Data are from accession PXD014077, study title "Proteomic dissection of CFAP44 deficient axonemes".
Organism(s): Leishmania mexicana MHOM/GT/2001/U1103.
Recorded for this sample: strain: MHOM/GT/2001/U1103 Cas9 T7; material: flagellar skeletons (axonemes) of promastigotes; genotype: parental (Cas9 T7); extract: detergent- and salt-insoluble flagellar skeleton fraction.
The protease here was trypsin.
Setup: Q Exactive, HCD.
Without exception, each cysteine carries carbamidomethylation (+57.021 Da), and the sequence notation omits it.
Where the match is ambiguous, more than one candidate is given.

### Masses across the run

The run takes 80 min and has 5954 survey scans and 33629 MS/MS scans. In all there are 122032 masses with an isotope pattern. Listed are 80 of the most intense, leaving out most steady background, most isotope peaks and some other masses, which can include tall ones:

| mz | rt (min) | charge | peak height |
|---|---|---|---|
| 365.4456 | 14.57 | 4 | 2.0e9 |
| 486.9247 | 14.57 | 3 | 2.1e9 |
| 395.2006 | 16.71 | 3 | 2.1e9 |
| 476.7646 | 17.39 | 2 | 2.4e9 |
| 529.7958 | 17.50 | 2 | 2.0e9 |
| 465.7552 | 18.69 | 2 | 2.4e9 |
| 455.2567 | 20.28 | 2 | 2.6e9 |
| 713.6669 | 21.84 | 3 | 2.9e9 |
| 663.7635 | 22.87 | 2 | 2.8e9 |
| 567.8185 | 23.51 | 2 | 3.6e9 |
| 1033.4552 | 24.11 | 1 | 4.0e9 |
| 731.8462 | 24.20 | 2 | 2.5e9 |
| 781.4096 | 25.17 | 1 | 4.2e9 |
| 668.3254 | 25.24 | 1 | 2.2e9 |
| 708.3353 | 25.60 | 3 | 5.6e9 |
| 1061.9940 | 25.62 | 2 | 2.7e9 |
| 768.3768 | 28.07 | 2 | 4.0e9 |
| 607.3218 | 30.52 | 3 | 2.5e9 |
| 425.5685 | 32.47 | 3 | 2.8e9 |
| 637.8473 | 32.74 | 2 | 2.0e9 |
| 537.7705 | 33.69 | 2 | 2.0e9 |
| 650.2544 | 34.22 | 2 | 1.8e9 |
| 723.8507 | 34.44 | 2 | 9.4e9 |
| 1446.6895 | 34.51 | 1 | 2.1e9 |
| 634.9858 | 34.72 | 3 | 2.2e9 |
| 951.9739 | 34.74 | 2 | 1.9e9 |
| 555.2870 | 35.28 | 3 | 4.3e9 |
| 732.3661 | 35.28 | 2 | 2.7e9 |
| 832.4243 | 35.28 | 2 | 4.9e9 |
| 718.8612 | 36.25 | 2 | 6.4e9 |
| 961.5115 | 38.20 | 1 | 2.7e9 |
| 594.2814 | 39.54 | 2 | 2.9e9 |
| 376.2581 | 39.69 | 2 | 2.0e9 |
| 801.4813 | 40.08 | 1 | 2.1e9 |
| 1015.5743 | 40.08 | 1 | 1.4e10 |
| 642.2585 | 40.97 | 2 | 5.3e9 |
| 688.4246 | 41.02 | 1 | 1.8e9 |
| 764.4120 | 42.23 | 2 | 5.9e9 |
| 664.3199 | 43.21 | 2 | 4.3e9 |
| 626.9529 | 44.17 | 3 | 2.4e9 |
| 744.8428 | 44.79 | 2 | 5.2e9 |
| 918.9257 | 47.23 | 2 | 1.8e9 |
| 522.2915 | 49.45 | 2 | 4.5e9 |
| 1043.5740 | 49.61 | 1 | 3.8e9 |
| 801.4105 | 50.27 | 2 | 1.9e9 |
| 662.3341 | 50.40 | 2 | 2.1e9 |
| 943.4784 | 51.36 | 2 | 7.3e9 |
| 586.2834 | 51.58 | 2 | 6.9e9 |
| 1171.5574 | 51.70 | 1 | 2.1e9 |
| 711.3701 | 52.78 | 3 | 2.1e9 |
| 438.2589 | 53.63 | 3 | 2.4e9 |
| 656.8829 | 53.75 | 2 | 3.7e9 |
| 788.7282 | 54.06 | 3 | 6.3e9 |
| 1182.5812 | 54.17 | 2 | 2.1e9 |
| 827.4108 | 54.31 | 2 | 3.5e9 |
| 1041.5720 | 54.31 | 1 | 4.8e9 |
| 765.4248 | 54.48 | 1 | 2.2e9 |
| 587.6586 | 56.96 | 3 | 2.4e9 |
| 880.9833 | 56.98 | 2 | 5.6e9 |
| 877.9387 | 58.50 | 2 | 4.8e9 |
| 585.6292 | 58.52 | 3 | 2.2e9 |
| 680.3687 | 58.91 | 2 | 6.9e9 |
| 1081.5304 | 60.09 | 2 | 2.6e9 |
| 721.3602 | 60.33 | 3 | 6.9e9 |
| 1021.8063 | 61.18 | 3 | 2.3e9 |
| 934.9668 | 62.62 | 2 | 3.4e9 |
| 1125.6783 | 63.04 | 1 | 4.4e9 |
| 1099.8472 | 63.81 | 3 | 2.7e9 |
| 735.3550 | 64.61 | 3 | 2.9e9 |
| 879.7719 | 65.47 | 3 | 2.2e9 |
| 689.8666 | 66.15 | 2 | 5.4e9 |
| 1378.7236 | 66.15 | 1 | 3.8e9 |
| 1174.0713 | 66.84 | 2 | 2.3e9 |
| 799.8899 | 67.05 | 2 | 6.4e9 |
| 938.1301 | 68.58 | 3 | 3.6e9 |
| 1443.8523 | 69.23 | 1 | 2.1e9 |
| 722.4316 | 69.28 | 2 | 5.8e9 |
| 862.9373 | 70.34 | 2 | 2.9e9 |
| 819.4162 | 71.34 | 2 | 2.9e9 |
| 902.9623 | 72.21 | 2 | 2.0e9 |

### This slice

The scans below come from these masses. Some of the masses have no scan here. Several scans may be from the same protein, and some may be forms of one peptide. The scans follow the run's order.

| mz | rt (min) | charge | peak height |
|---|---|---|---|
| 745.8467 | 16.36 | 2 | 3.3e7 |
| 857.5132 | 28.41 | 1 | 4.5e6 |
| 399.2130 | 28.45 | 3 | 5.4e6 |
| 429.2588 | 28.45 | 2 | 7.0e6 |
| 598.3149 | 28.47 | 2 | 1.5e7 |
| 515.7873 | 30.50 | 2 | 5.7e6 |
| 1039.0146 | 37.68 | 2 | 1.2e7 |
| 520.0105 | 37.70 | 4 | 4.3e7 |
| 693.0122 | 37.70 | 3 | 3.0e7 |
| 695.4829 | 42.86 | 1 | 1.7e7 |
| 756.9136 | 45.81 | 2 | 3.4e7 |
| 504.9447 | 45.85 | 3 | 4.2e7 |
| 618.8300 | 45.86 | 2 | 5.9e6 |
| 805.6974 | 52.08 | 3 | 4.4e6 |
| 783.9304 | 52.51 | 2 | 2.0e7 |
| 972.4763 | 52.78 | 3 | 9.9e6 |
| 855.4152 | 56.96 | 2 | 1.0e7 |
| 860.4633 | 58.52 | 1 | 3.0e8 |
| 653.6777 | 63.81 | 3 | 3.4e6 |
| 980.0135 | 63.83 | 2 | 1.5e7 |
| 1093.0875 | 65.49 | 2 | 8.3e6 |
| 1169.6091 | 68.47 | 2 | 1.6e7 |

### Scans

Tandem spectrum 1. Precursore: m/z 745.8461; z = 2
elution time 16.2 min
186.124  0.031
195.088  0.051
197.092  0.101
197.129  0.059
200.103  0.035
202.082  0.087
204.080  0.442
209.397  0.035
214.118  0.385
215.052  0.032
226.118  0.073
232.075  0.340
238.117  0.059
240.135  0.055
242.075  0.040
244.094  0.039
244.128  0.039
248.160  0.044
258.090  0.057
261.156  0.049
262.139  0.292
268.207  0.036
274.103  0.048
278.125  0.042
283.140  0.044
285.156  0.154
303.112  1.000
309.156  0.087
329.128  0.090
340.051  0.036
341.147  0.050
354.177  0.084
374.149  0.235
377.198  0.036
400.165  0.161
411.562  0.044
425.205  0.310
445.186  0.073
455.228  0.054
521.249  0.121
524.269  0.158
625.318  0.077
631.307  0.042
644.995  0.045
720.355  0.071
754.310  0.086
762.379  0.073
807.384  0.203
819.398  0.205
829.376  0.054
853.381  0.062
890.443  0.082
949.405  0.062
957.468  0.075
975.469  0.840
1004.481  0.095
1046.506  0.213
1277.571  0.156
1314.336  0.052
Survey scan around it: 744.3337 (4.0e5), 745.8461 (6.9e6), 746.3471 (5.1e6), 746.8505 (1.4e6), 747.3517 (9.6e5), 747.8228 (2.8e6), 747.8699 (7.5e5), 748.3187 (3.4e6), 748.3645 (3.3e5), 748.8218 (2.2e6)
Interpretation: CAAAAAPASAQSGETK
Est. probability: 0.95
From: proline--tRNA ligase (LMXM_18_1210, E9ARQ8)
Peak assignments:
- int(AQ), 200.103
- a2, 204.080
- b2, 232.075
- int(AAP), 240.135
- y2, 248.160
- int(SGE), 274.103
- int(AAAA), 285.156
- b3, 303.112
- b4, 374.149
- y3, 377.198
- b5, 445.186
- int(PASAQ), 455.228
- y5, 521.249
- y6-H2O, 631.307
- y7, 720.355
- y8, 807.384
- y10-H2O, 957.468
- y10, 975.469
- y11, 1046.506
Likely interfering peptide: VNSGENAGHTVYDK (2+), giving b2 214.118, y2 262.139, y3 425.205, y4 524.269, y5 625.318, y6 762.379, y7 819.398, y9 1004.481, y12 1277.571

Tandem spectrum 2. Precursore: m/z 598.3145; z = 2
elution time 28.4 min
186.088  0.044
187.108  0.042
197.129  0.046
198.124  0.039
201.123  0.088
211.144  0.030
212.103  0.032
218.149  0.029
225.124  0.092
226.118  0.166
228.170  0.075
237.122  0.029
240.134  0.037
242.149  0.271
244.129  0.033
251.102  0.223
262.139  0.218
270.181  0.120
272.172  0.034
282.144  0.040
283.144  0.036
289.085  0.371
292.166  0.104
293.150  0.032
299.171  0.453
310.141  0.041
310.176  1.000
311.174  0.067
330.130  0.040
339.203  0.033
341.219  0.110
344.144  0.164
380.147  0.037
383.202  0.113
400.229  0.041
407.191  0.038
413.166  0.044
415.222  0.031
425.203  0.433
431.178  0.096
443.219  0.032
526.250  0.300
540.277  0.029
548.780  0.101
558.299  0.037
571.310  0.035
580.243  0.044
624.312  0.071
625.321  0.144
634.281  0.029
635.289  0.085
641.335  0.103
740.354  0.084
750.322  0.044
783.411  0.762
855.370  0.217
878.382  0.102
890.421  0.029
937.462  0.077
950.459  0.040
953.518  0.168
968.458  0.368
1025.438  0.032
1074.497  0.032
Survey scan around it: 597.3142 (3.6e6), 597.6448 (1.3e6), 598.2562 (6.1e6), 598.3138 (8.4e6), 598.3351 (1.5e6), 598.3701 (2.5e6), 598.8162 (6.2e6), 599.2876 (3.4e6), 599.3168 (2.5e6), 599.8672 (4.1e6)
Interpretation: VKLDDVTYDK
Est. probability: 0.99
From: Uncharacterized protein (LMXM_28_1550, E9AZX5)
Peak assignments:
- b2-NH3, 211.144
- b2, 228.170
- y2-H2O, 244.129
- y2, 262.139
- int(DDV), 330.130
- int(LDD), 344.144
- int(TYD), 380.147
- y3-H2O, 407.191
- y3, 425.203
- int(DDVT), 431.178
- y4, 526.250
- y9^2+, 548.780
- b5, 571.310
- y5, 625.321
- y6, 740.354
- y7, 855.370
- y8, 968.458

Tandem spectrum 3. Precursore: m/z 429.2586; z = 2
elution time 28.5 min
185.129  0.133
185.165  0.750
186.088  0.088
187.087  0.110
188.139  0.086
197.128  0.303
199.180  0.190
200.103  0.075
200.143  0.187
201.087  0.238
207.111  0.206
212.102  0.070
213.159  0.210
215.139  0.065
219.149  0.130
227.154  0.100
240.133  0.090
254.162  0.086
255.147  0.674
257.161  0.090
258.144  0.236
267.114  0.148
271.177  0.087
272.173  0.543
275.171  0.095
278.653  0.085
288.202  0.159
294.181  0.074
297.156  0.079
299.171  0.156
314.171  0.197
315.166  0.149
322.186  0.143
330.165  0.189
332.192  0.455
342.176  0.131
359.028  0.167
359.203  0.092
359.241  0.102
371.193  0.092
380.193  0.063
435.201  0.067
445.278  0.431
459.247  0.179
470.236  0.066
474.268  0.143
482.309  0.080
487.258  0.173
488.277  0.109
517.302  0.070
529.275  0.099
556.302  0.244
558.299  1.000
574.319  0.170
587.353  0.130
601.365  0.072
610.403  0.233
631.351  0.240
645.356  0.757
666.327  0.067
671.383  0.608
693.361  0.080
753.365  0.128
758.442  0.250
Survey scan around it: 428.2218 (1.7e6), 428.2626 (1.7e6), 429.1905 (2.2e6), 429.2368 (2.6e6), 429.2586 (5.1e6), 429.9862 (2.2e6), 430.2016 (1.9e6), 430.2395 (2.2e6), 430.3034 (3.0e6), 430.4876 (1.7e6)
Interpretation: VLAELGQK
Est. probability: 0.99
From: Signal recognition particle 54 kDa protein (LMXM_24_0730, E9AWR3)
Peak assignments:
- a2, 185.165
- b2, 213.159
- y2-H2O, 257.161
- y2-NH3, 258.144
- y2, 275.171
- int(LGQ), 299.171
- int(LAE), 314.171
- y3-NH3, 315.166
- y3, 332.192
- int(AELG), 371.193
- y4, 445.278
- y5-H2O, 556.302
- y5, 574.319
- y6, 645.356
- y7, 758.442

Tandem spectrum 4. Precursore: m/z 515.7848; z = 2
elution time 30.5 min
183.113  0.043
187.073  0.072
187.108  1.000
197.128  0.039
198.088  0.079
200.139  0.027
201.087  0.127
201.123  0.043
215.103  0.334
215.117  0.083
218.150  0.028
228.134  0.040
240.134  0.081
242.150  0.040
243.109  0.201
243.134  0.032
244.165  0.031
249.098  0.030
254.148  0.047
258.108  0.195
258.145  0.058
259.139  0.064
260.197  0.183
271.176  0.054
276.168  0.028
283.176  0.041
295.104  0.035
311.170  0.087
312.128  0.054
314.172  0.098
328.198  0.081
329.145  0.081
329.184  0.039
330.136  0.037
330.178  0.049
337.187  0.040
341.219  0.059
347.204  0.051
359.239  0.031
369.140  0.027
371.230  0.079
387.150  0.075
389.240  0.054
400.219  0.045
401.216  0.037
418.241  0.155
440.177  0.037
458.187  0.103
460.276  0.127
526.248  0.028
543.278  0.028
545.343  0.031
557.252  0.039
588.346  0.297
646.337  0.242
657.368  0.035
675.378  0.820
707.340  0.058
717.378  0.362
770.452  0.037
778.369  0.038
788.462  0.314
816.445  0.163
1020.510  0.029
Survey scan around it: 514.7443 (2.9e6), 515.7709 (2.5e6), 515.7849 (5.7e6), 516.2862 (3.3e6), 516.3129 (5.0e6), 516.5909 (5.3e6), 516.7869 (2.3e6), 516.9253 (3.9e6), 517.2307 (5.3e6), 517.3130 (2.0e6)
Interpretation: GGGALSAVAATR
Est. probability: 0.99
From: Signal recognition particle 54 kDa protein (LMXM_24_0730, E9AWR3)
Peak assignments:
- int(SAV-H2O), 240.134
- int(GAL), 242.150
- b4, 243.109
- int(SAV), 258.145
- y2-NH3, 259.139
- y2, 276.168
- y7-H2O^2+, 329.184
- y3-NH3, 330.178
- y3, 347.204
- int(LSAV), 371.230
- y4-NH3, 401.216
- y4, 418.241
- y6, 588.346
- y7-H2O, 657.368
- y7, 675.378
- y8-H2O, 770.452
- y8, 788.462
Likely interfering peptide: DVVAGEAELK (2+), giving b2 215.103, y2 260.197, b3 314.172, y3 389.240, y4 460.276, y6 646.337, y7 717.378, y8 816.445

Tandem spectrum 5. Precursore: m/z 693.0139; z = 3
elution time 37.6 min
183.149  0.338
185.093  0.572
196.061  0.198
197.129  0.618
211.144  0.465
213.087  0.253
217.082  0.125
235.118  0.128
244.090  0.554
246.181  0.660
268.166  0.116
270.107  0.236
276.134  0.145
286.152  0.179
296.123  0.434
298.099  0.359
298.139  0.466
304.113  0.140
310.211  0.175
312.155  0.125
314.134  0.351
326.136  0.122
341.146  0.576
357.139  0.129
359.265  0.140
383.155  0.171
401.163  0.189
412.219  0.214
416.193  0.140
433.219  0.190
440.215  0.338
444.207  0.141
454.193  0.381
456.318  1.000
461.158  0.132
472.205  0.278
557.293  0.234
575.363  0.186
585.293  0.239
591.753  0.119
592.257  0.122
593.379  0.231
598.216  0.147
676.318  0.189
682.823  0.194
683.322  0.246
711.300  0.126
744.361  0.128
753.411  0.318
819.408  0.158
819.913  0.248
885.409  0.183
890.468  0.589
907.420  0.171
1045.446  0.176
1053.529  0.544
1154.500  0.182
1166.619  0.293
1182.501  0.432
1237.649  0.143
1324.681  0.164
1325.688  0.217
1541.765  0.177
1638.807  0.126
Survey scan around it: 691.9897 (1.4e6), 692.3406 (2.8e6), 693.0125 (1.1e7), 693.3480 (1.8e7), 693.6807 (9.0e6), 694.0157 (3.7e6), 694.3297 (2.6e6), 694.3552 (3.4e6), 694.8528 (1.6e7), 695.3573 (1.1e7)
Interpretation: AGDPVPSESALYHCHPIVK
Est. probability: 0.99
From: Adenylosuccinate synthetase (LMXM_13_1190, E9APE3)
Peak assignments:
- b3, 244.090
- y2, 246.181
- int(GDP), 270.107
- int(PSE-H2O), 296.123
- int(SES), 304.113
- int(PIV), 310.211
- int(DPV), 312.155
- int(PSE), 314.134
- b4, 341.146
- y3, 359.265
- a5, 412.219
- b5, 440.215
- y4, 456.318
- int(YHC), 461.158
- int(PSESA), 472.205
- y5, 593.379
- int(YHCH), 598.216
- y6, 753.411
- y14^2+, 819.408
- y14^2+ isotope, 819.913
- y7, 890.468
- b17-H2O^2+, 907.420
- y8, 1053.529
- y9, 1166.619
- y10, 1237.649
- y11, 1324.681
- y11 isotope, 1325.688

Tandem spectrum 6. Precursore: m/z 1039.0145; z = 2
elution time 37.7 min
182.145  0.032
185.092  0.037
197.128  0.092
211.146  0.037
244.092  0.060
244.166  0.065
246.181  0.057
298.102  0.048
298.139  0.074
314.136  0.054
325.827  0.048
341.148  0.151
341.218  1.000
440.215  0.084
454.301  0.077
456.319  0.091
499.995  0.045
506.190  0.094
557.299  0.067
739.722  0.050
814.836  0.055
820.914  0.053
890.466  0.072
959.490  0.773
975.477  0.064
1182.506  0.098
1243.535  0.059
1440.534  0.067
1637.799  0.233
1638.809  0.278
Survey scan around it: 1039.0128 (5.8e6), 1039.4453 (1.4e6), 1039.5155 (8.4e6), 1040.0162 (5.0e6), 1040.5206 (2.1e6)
Same neutral mass as scan 5, in a different charge state and at about the same time. Shared peaks include that scan's b3, b4, b5, y2, y4 and y7.
Interpretation: AGDPVPSESALYHCHPIVK
Est. probability: 0.90
From: Adenylosuccinate synthetase (LMXM_13_1190, E9APE3)
Peak assignments:
- b3, 244.092
- y2, 246.181
- b4, 341.148
- b5, 440.215
- y4, 456.319
- y7, 890.466
- y14, 1637.799
- y14 isotope, 1638.809

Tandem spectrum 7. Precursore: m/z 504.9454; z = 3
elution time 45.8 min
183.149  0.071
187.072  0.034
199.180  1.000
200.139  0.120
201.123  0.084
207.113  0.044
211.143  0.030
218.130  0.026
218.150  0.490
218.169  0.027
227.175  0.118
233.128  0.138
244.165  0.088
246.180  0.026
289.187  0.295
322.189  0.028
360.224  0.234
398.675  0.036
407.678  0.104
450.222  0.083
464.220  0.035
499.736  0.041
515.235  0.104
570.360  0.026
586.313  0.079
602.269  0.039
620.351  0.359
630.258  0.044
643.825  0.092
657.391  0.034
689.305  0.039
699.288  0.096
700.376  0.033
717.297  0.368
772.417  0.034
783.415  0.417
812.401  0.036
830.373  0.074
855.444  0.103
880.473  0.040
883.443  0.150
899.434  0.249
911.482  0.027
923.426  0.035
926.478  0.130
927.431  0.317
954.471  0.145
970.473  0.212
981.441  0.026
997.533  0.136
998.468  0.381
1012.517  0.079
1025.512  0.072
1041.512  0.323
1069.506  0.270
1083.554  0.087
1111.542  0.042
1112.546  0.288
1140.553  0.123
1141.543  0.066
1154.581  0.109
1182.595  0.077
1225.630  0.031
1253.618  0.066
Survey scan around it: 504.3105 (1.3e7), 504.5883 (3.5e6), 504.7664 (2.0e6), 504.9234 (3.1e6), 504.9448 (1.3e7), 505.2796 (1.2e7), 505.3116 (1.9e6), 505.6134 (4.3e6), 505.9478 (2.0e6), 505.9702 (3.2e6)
Interpretation: LIDGWRDSPIAAAK
Est. probability: 0.99
From: Adenylosuccinate synthetase (LMXM_13_1190, E9APE3)
Peak assignments:
- a2, 199.180
- y2-H2O, 200.139
- y2-NH3, 201.123
- y2, 218.150
- b2, 227.175
- y3, 289.187
- y4, 360.224
- int(DGWR), 515.235
- y6, 570.360
- y11^2+, 586.313
- y12^2+, 643.825
- y7, 657.391
- y8, 772.417

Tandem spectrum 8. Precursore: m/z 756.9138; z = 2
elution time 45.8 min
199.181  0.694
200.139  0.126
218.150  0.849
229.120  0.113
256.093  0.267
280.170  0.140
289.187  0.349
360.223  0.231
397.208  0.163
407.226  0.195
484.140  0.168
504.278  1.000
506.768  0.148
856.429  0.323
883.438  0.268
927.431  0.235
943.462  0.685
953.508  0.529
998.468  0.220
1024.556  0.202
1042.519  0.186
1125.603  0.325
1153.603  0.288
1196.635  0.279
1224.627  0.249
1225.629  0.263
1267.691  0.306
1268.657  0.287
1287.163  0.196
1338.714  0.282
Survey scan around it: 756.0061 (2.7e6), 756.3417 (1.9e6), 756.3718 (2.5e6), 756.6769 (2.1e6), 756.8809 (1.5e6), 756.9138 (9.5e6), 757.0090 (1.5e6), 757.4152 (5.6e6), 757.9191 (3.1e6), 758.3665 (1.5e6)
Same neutral mass as scan 7, in a different charge state and at about the same time. The peaks in common include scan 7's y2, y3 and y4.
Interpretation: LIDGWRDSPIAAAK
Est. probability: 0.90
From: Adenylosuccinate synthetase (LMXM_13_1190, E9APE3)
Peak assignments:
- a2, 199.181
- y2-H2O, 200.139
- y2, 218.150
- int(ID), 229.120
- y3, 289.187
- y4, 360.223
- b7, 856.429
- b8, 943.462
- a10, 1125.603
- b10, 1153.603
- a11, 1196.635
- b11, 1224.627
- b11 isotope, 1225.629

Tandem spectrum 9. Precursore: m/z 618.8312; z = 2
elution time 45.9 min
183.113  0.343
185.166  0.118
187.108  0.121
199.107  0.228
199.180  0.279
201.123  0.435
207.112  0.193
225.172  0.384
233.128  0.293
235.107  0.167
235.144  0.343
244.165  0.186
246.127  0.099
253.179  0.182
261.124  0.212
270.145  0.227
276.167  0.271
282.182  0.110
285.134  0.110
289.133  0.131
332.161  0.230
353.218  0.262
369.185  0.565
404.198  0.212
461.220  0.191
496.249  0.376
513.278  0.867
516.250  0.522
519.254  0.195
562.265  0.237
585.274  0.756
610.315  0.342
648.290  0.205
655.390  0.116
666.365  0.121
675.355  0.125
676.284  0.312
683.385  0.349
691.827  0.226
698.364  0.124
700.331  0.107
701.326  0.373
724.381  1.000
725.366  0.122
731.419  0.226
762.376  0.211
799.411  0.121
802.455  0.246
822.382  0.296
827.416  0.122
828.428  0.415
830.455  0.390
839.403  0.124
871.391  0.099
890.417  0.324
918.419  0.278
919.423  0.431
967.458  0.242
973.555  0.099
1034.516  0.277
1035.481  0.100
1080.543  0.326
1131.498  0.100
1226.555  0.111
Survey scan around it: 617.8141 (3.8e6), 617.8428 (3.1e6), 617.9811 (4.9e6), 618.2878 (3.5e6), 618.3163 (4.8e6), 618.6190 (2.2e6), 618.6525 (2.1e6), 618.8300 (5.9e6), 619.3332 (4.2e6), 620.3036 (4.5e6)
Interpretation: RLQDGLFTMR
Est. probability: 0.99
From: Signal recognition particle 54 kDa protein (LMXM_24_0730, E9AWR3)
Peak assignments:
- y2-NH3, 289.133
- b4-NH3, 496.249
- b4, 513.278
- p-NH3^2+, 610.315
- a6, 655.390
- b6-NH3, 666.365
- b6, 683.385
- y6, 724.381
- a7, 802.455
- y7-NH3, 822.382
- b7, 830.455
- y7, 839.403
- y8, 967.458
- y9, 1080.543

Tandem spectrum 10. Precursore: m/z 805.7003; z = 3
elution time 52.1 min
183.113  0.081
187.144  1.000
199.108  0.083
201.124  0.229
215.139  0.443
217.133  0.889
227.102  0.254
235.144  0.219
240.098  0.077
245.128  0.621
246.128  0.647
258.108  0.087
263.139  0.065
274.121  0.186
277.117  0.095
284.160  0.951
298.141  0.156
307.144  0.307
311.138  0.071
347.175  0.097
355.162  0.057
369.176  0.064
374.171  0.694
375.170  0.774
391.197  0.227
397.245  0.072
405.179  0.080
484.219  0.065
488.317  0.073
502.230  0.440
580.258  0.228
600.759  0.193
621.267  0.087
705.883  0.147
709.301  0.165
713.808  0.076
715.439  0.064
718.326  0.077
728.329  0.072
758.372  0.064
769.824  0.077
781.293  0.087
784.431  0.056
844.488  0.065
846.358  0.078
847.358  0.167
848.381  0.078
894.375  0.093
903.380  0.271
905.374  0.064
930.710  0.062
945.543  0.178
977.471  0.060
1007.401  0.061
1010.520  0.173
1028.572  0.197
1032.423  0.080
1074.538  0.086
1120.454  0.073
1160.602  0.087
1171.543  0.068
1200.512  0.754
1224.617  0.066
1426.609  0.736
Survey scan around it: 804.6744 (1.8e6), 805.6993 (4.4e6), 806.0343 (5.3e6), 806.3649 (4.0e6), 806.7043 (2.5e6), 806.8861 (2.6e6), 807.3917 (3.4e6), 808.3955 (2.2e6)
Interpretation: TLCIPFEQPEPAEGHECICK
Est. probability: 0.99
From: proline--tRNA ligase (LMXM_18_1210, E9ARQ8)
Peak assignments:
- a2, 187.144
- b2, 215.139
- int(AEG-H2O), 240.098
- int(AEG), 258.108
- int(EPA), 298.141
- y2, 307.144
- a3, 347.175
- int(EQP), 355.162
- int(PFE), 374.171
- b3, 375.170
- int(FEQ), 405.179
- int(PFEQ), 502.230
- y4, 580.258
- y10^2+, 600.759
- int(PAEGHE), 621.267
- y5, 709.301
- y12^2+, 713.808
- int(PFEQPE), 728.329
- y6, 846.358
- y7, 903.380
- y8, 1032.423
- y10, 1200.512
- y12, 1426.609

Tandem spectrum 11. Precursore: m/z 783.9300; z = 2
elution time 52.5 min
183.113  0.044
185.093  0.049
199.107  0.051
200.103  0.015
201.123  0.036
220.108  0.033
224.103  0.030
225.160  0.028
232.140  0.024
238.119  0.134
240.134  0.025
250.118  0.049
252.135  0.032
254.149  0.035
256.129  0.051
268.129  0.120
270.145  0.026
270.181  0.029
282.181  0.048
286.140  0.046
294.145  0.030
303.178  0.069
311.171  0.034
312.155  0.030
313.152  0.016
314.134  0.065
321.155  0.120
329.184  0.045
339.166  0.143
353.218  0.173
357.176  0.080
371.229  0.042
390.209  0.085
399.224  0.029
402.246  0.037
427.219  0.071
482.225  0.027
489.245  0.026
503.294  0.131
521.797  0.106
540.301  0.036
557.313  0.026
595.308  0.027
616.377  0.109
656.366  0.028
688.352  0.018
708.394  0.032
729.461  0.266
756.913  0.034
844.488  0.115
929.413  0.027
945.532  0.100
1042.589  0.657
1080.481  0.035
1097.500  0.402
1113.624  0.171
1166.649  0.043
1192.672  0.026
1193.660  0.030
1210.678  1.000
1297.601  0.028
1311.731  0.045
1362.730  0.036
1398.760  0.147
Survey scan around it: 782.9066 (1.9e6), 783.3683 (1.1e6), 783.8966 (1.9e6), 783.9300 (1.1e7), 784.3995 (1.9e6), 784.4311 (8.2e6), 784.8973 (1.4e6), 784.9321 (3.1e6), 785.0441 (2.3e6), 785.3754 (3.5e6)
Interpretation: APSTPAPTDLITVAGR
Est. probability: 0.99
From: Uncharacterized protein (LMXM_29_0805, E9B0K8)
Peak assignments:
- int(TV-H2O), 183.113
- int(PS), 185.093
- int(TP), 199.107
- int(TV), 201.123
- y2, 232.140
- b3-H2O, 238.119
- int(TPA-H2O), 252.135
- b3, 256.129
- int(PST-H2O), 268.129
- int(TPA), 270.145
- int(PST), 286.140
- y3, 303.178
- int(PTD), 314.134
- a4, 329.184
- b4-H2O, 339.166
- b4, 357.176
- y4, 402.246
- int(PTDL), 427.219
- int(PAPTD), 482.225
- y5, 503.294
- y10^2+, 521.797
- int(PTDLI), 540.301
- y11^2+, 557.313
- int(PAPTDL), 595.308
- y6, 616.377
- y13^2+, 656.366
- y7, 729.461
- y8, 844.488
- y9, 945.532
- y10, 1042.589
- y11, 1113.624
- y12-H2O, 1192.672
- y12-NH3, 1193.660
- y12, 1210.678
- y13, 1311.731
- y14, 1398.760

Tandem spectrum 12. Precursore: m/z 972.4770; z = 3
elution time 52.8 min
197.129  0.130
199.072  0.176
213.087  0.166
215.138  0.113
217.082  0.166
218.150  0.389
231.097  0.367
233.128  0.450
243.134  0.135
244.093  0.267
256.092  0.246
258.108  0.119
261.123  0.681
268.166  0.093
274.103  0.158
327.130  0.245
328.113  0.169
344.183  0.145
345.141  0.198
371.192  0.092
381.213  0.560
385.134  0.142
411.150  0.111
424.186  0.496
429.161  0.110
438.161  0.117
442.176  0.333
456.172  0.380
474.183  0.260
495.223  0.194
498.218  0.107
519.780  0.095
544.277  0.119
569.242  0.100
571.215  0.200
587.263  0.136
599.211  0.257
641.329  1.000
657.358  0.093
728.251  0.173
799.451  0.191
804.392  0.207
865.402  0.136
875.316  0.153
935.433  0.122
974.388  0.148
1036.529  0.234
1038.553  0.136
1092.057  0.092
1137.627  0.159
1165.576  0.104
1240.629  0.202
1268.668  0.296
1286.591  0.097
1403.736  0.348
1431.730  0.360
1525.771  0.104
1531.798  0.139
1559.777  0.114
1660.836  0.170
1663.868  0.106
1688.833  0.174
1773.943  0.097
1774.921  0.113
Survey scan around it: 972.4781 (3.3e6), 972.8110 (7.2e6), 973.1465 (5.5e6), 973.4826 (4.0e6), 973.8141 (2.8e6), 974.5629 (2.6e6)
Interpretation: AGDTELEQPVAVRPTSETVMYPYYAK
Est. probability: 0.90
From: proline--tRNA ligase (LMXM_18_1210, E9ARQ8)
Peak assignments:
- y2, 218.150
- b3, 244.093
- int(GDT-H2O), 256.092
- int(PVA), 268.166
- int(GDT), 274.103
- b4-H2O, 327.130
- int(TEL), 344.183
- b4, 345.141
- int(LEQ), 371.192
- y3, 381.213
- int(YPY), 424.186
- b5-H2O, 456.172
- b5, 474.183
- int(TVMY), 495.223
- y4, 544.277
- b6, 587.263
- y5, 641.329
- y6, 804.392
- y7, 935.433
- y18^2+, 1036.529

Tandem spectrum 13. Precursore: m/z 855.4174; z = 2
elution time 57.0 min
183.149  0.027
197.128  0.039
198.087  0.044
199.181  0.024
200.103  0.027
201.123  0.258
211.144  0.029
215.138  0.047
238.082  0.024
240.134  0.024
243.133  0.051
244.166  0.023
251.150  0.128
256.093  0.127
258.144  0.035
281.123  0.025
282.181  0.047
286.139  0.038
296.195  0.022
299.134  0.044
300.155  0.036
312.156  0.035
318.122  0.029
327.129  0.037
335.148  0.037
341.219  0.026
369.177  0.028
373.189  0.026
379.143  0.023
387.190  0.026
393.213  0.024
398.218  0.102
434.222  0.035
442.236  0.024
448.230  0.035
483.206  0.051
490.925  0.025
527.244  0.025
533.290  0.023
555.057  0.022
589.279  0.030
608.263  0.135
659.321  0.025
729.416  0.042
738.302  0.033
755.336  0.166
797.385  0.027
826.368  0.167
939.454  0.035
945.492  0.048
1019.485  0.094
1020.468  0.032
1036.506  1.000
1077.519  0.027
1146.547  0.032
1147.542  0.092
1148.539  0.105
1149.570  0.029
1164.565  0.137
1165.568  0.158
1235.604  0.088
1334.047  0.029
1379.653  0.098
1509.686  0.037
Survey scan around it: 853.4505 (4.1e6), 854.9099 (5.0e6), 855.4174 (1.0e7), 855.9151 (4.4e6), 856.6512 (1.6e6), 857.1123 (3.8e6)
Interpretation: SLEGSAQPLAFCLCR isolated at M+1
Est. probability: 0.99
From: proline--tRNA ligase (LMXM_18_1210, E9ARQ8)
Peak assignments:
- int(PL-CO), 183.149
- int(AQ), 200.103
- b2, 201.123
- int(PL), 211.144
- int(LE-CO), 215.138
- int(LE), 243.133
- int(PLA), 282.181
- int(LEG), 300.155
- b3-H2O, 312.156
- y2-NH3, 318.122
- y2, 335.148
- b4-H2O, 369.177
- int(AFC), 379.143
- b4, 387.190
- y3, 448.230
- b6-H2O, 527.244
- int(PLAFC), 589.279
- y4, 608.263
- y5-NH3, 738.302
- y5, 755.336
- y6, 826.368
- y7, 939.454
- y8-NH3, 1019.485
- y8, 1036.506
- y9-NH3, 1147.542
- y9-NH3 isotope, 1148.539
- y9, 1164.565
- y9 isotope, 1165.568
- y10, 1235.604
- y12, 1379.653

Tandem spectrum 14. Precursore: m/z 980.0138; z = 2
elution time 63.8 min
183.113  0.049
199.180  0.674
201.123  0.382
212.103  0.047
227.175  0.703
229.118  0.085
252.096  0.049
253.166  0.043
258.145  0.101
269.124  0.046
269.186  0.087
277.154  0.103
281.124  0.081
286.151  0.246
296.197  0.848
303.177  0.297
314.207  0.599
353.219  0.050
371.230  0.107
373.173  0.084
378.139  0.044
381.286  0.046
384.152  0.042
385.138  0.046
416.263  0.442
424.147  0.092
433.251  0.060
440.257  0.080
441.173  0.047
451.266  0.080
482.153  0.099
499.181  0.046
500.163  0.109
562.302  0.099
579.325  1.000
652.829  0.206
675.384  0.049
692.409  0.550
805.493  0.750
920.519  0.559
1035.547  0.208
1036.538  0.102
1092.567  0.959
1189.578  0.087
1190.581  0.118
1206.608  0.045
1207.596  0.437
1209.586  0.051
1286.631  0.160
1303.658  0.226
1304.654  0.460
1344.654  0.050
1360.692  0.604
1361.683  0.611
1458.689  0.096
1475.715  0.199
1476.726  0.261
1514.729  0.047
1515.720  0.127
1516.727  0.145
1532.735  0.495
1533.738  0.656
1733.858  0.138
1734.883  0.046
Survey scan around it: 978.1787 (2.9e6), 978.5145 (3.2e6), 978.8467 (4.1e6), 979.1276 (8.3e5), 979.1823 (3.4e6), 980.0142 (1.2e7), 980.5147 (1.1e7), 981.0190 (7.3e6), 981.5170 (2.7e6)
Interpretation: ILSIGNGPN[Deamidated]GDDIIYLRQ
Est. probability: 0.95
From: Adenylosuccinate synthetase (LMXM_13_1190, E9APE3)
Peak assignments:
- int(LS-H2O), 183.113
- a2, 199.180
- int(LS), 201.123
- b2, 227.175
- int(DI), 229.118
- int(SIG), 258.145
- int(NGP), 269.124
- int(IY), 277.154
- y2-NH3, 286.151
- b3-H2O, 296.197
- y2, 303.177
- b3, 314.207
- int(LSIG), 371.230
- int(NGPN[Deamidated]), 384.152
- int(PN[Deamidated]GD), 385.138
- y3, 416.263
- int(PN[Deamidated]GDD), 500.163
- y4-NH3, 562.302
- y4, 579.325
- y11^2+, 652.829
- y5-NH3, 675.384
- y5, 692.409
- y6, 805.493
- y7, 920.519
- y8, 1035.547
- y9, 1092.567
- y10-H2O, 1189.578
- y10-NH3, 1190.581
- y10, 1207.596
- y11-H2O, 1286.631
- y11, 1304.654
- y12-NH3, 1344.654
- y12, 1361.683
- y13-NH3, 1458.689
- y13, 1475.715
- y13 isotope, 1476.726
- y14-H2O, 1514.729
- y14-NH3, 1515.720
- y14-NH3 isotope, 1516.727
- y14, 1532.735
- y14 isotope, 1533.738

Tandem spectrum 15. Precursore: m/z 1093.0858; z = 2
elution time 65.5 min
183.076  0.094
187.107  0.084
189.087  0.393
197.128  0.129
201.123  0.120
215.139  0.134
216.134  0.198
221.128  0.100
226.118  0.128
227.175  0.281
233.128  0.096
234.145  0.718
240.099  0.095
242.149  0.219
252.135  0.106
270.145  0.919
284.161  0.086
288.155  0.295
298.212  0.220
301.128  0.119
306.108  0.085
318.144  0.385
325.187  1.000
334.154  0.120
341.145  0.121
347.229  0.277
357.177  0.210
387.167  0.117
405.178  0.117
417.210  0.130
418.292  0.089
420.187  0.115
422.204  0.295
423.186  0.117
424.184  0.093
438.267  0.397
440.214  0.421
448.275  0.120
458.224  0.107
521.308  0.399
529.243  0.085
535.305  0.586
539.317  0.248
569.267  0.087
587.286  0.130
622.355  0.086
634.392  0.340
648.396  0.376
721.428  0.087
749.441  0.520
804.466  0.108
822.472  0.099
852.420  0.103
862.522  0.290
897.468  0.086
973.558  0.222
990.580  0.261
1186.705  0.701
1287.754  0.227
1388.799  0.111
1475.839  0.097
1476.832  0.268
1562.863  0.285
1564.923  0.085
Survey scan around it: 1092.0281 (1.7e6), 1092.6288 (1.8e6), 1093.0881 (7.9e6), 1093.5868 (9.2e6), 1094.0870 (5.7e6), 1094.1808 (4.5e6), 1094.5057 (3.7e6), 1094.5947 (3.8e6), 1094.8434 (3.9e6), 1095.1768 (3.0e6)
Interpretation: STVSTFSSTTPVQLTISTISK
Est. probability: 0.99
From: Uncharacterized protein (LMXM_29_0805, E9B0K8)
Peak assignments:
- int(VS), 187.107
- b2, 189.087
- int(PV), 197.128
- int(TV), 201.123
- int(LT), 215.139
- y2-H2O, 216.134
- y2, 234.145
- int(QL), 242.149
- b3-H2O, 270.145
- b3, 288.155
- int(PVQ), 325.187
- y3, 347.229
- b4-H2O, 357.177
- int(STFS), 423.186
- int(PVQL), 438.267
- y4, 448.275
- b5-H2O, 458.224
- y5, 535.305
- int(PVQLT), 539.317
- y6, 648.396
- y7, 749.441
- y8, 862.522
- y17-NH3^2+, 897.468
- y9-NH3, 973.558
- y9, 990.580
- y11, 1186.705
- y12, 1287.754
- y13, 1388.799
- y14, 1475.839
- y15, 1562.863

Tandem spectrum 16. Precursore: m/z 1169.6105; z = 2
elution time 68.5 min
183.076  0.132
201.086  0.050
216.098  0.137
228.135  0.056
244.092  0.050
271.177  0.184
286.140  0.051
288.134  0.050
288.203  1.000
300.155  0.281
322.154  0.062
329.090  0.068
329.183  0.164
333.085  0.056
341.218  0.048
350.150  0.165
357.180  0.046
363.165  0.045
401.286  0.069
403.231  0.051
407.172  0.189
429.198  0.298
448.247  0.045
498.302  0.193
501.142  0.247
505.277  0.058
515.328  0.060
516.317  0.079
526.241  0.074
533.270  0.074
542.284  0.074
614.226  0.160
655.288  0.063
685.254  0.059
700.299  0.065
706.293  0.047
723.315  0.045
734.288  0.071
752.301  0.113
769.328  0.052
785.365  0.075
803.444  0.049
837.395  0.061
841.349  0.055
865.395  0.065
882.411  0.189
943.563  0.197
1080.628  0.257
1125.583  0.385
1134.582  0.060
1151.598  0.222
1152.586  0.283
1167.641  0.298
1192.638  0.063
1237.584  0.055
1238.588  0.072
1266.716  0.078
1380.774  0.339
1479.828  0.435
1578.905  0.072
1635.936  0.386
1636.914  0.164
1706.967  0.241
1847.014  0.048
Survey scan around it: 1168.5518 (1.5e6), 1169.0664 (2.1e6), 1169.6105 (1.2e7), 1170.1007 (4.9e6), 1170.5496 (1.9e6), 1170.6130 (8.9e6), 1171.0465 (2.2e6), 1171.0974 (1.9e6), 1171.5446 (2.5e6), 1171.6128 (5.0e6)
Interpretation: not identified

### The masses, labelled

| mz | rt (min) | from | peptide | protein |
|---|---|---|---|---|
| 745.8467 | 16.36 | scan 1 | CAAAAAPASAQSGETK | proline--tRNA ligase (E9ARQ8) |
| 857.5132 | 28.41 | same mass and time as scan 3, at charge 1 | VLAELGQK | Signal recognition particle 54 kDa protein (E9AWR3) |
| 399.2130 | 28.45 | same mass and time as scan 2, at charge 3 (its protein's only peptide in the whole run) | VKLDDVTYDK | Uncharacterized protein (E9AZX5) (rests on one peptide) |
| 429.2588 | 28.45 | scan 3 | VLAELGQK | Signal recognition particle 54 kDa protein (E9AWR3) |
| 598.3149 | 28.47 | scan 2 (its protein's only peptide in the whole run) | VKLDDVTYDK | Uncharacterized protein (E9AZX5) (rests on one peptide) |
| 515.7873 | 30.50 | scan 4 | GGGALSAVAATR | Signal recognition particle 54 kDa protein (E9AWR3) |
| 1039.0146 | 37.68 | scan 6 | AGDPVPSESALYHCHPIVK | Adenylosuccinate synthetase (E9APE3) |
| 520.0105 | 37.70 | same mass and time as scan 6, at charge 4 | AGDPVPSESALYHCHPIVK | Adenylosuccinate synthetase (E9APE3) |
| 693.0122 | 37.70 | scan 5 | AGDPVPSESALYHCHPIVK | Adenylosuccinate synthetase (E9APE3) |
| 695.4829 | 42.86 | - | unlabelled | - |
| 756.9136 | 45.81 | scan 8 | LIDGWRDSPIAAAK | Adenylosuccinate synthetase (E9APE3) |
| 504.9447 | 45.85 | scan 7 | LIDGWRDSPIAAAK | Adenylosuccinate synthetase (E9APE3) |
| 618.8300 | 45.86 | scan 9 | RLQDGLFTMR | Signal recognition particle 54 kDa protein (E9AWR3) |
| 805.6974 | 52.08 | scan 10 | TLCIPFEQPEPAEGHECICK | proline--tRNA ligase (E9ARQ8) |
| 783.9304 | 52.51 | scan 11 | APSTPAPTDLITVAGR | Uncharacterized protein (E9B0K8) |
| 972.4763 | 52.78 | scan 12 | AGDTELEQPVAVRPTSETVMYPYYAK | proline--tRNA ligase (E9ARQ8) |
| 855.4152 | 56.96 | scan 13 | SLEGSAQPLAFCLCR isolated at M+1 | proline--tRNA ligase (E9ARQ8) |
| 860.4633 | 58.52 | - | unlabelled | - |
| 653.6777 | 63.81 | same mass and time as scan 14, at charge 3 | ILSIGNGPN[Deamidated]GDDIIYLRQ | Adenylosuccinate synthetase (E9APE3) |
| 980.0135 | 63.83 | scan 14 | ILSIGNGPN[Deamidated]GDDIIYLRQ | Adenylosuccinate synthetase (E9APE3) |
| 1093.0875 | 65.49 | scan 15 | STVSTFSSTTPVQLTISTISK | Uncharacterized protein (E9B0K8) |
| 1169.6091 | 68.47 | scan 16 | unlabelled | - |

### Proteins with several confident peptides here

- Scans 1, 10, 12 and 13: 4 peptides of proline--tRNA ligase (LMXM_18_1210, E9ARQ8). These scans cover residues 128-142, 203-218, 312-337 and 692-711 of its 727 residues.
- Scans 3, 4 and 9: 3 peptides of Signal recognition particle 54 kDa protein (LMXM_24_0730, E9AWR3). These scans cover residues 2-9, 256-267 and 321-330 of its 519 residues.
- Scans 5, 6, 7, 8 and 14: 3 peptides of Adenylosuccinate synthetase (LMXM_13_1190, E9APE3). These scans cover residues 637-669 and 695-712 of its 712 residues.
- Scans 11 and 15: 2 peptides of Uncharacterized protein (LMXM_29_0805, E9B0K8). These scans cover residues 27-42 and 111-131 of its 198 residues.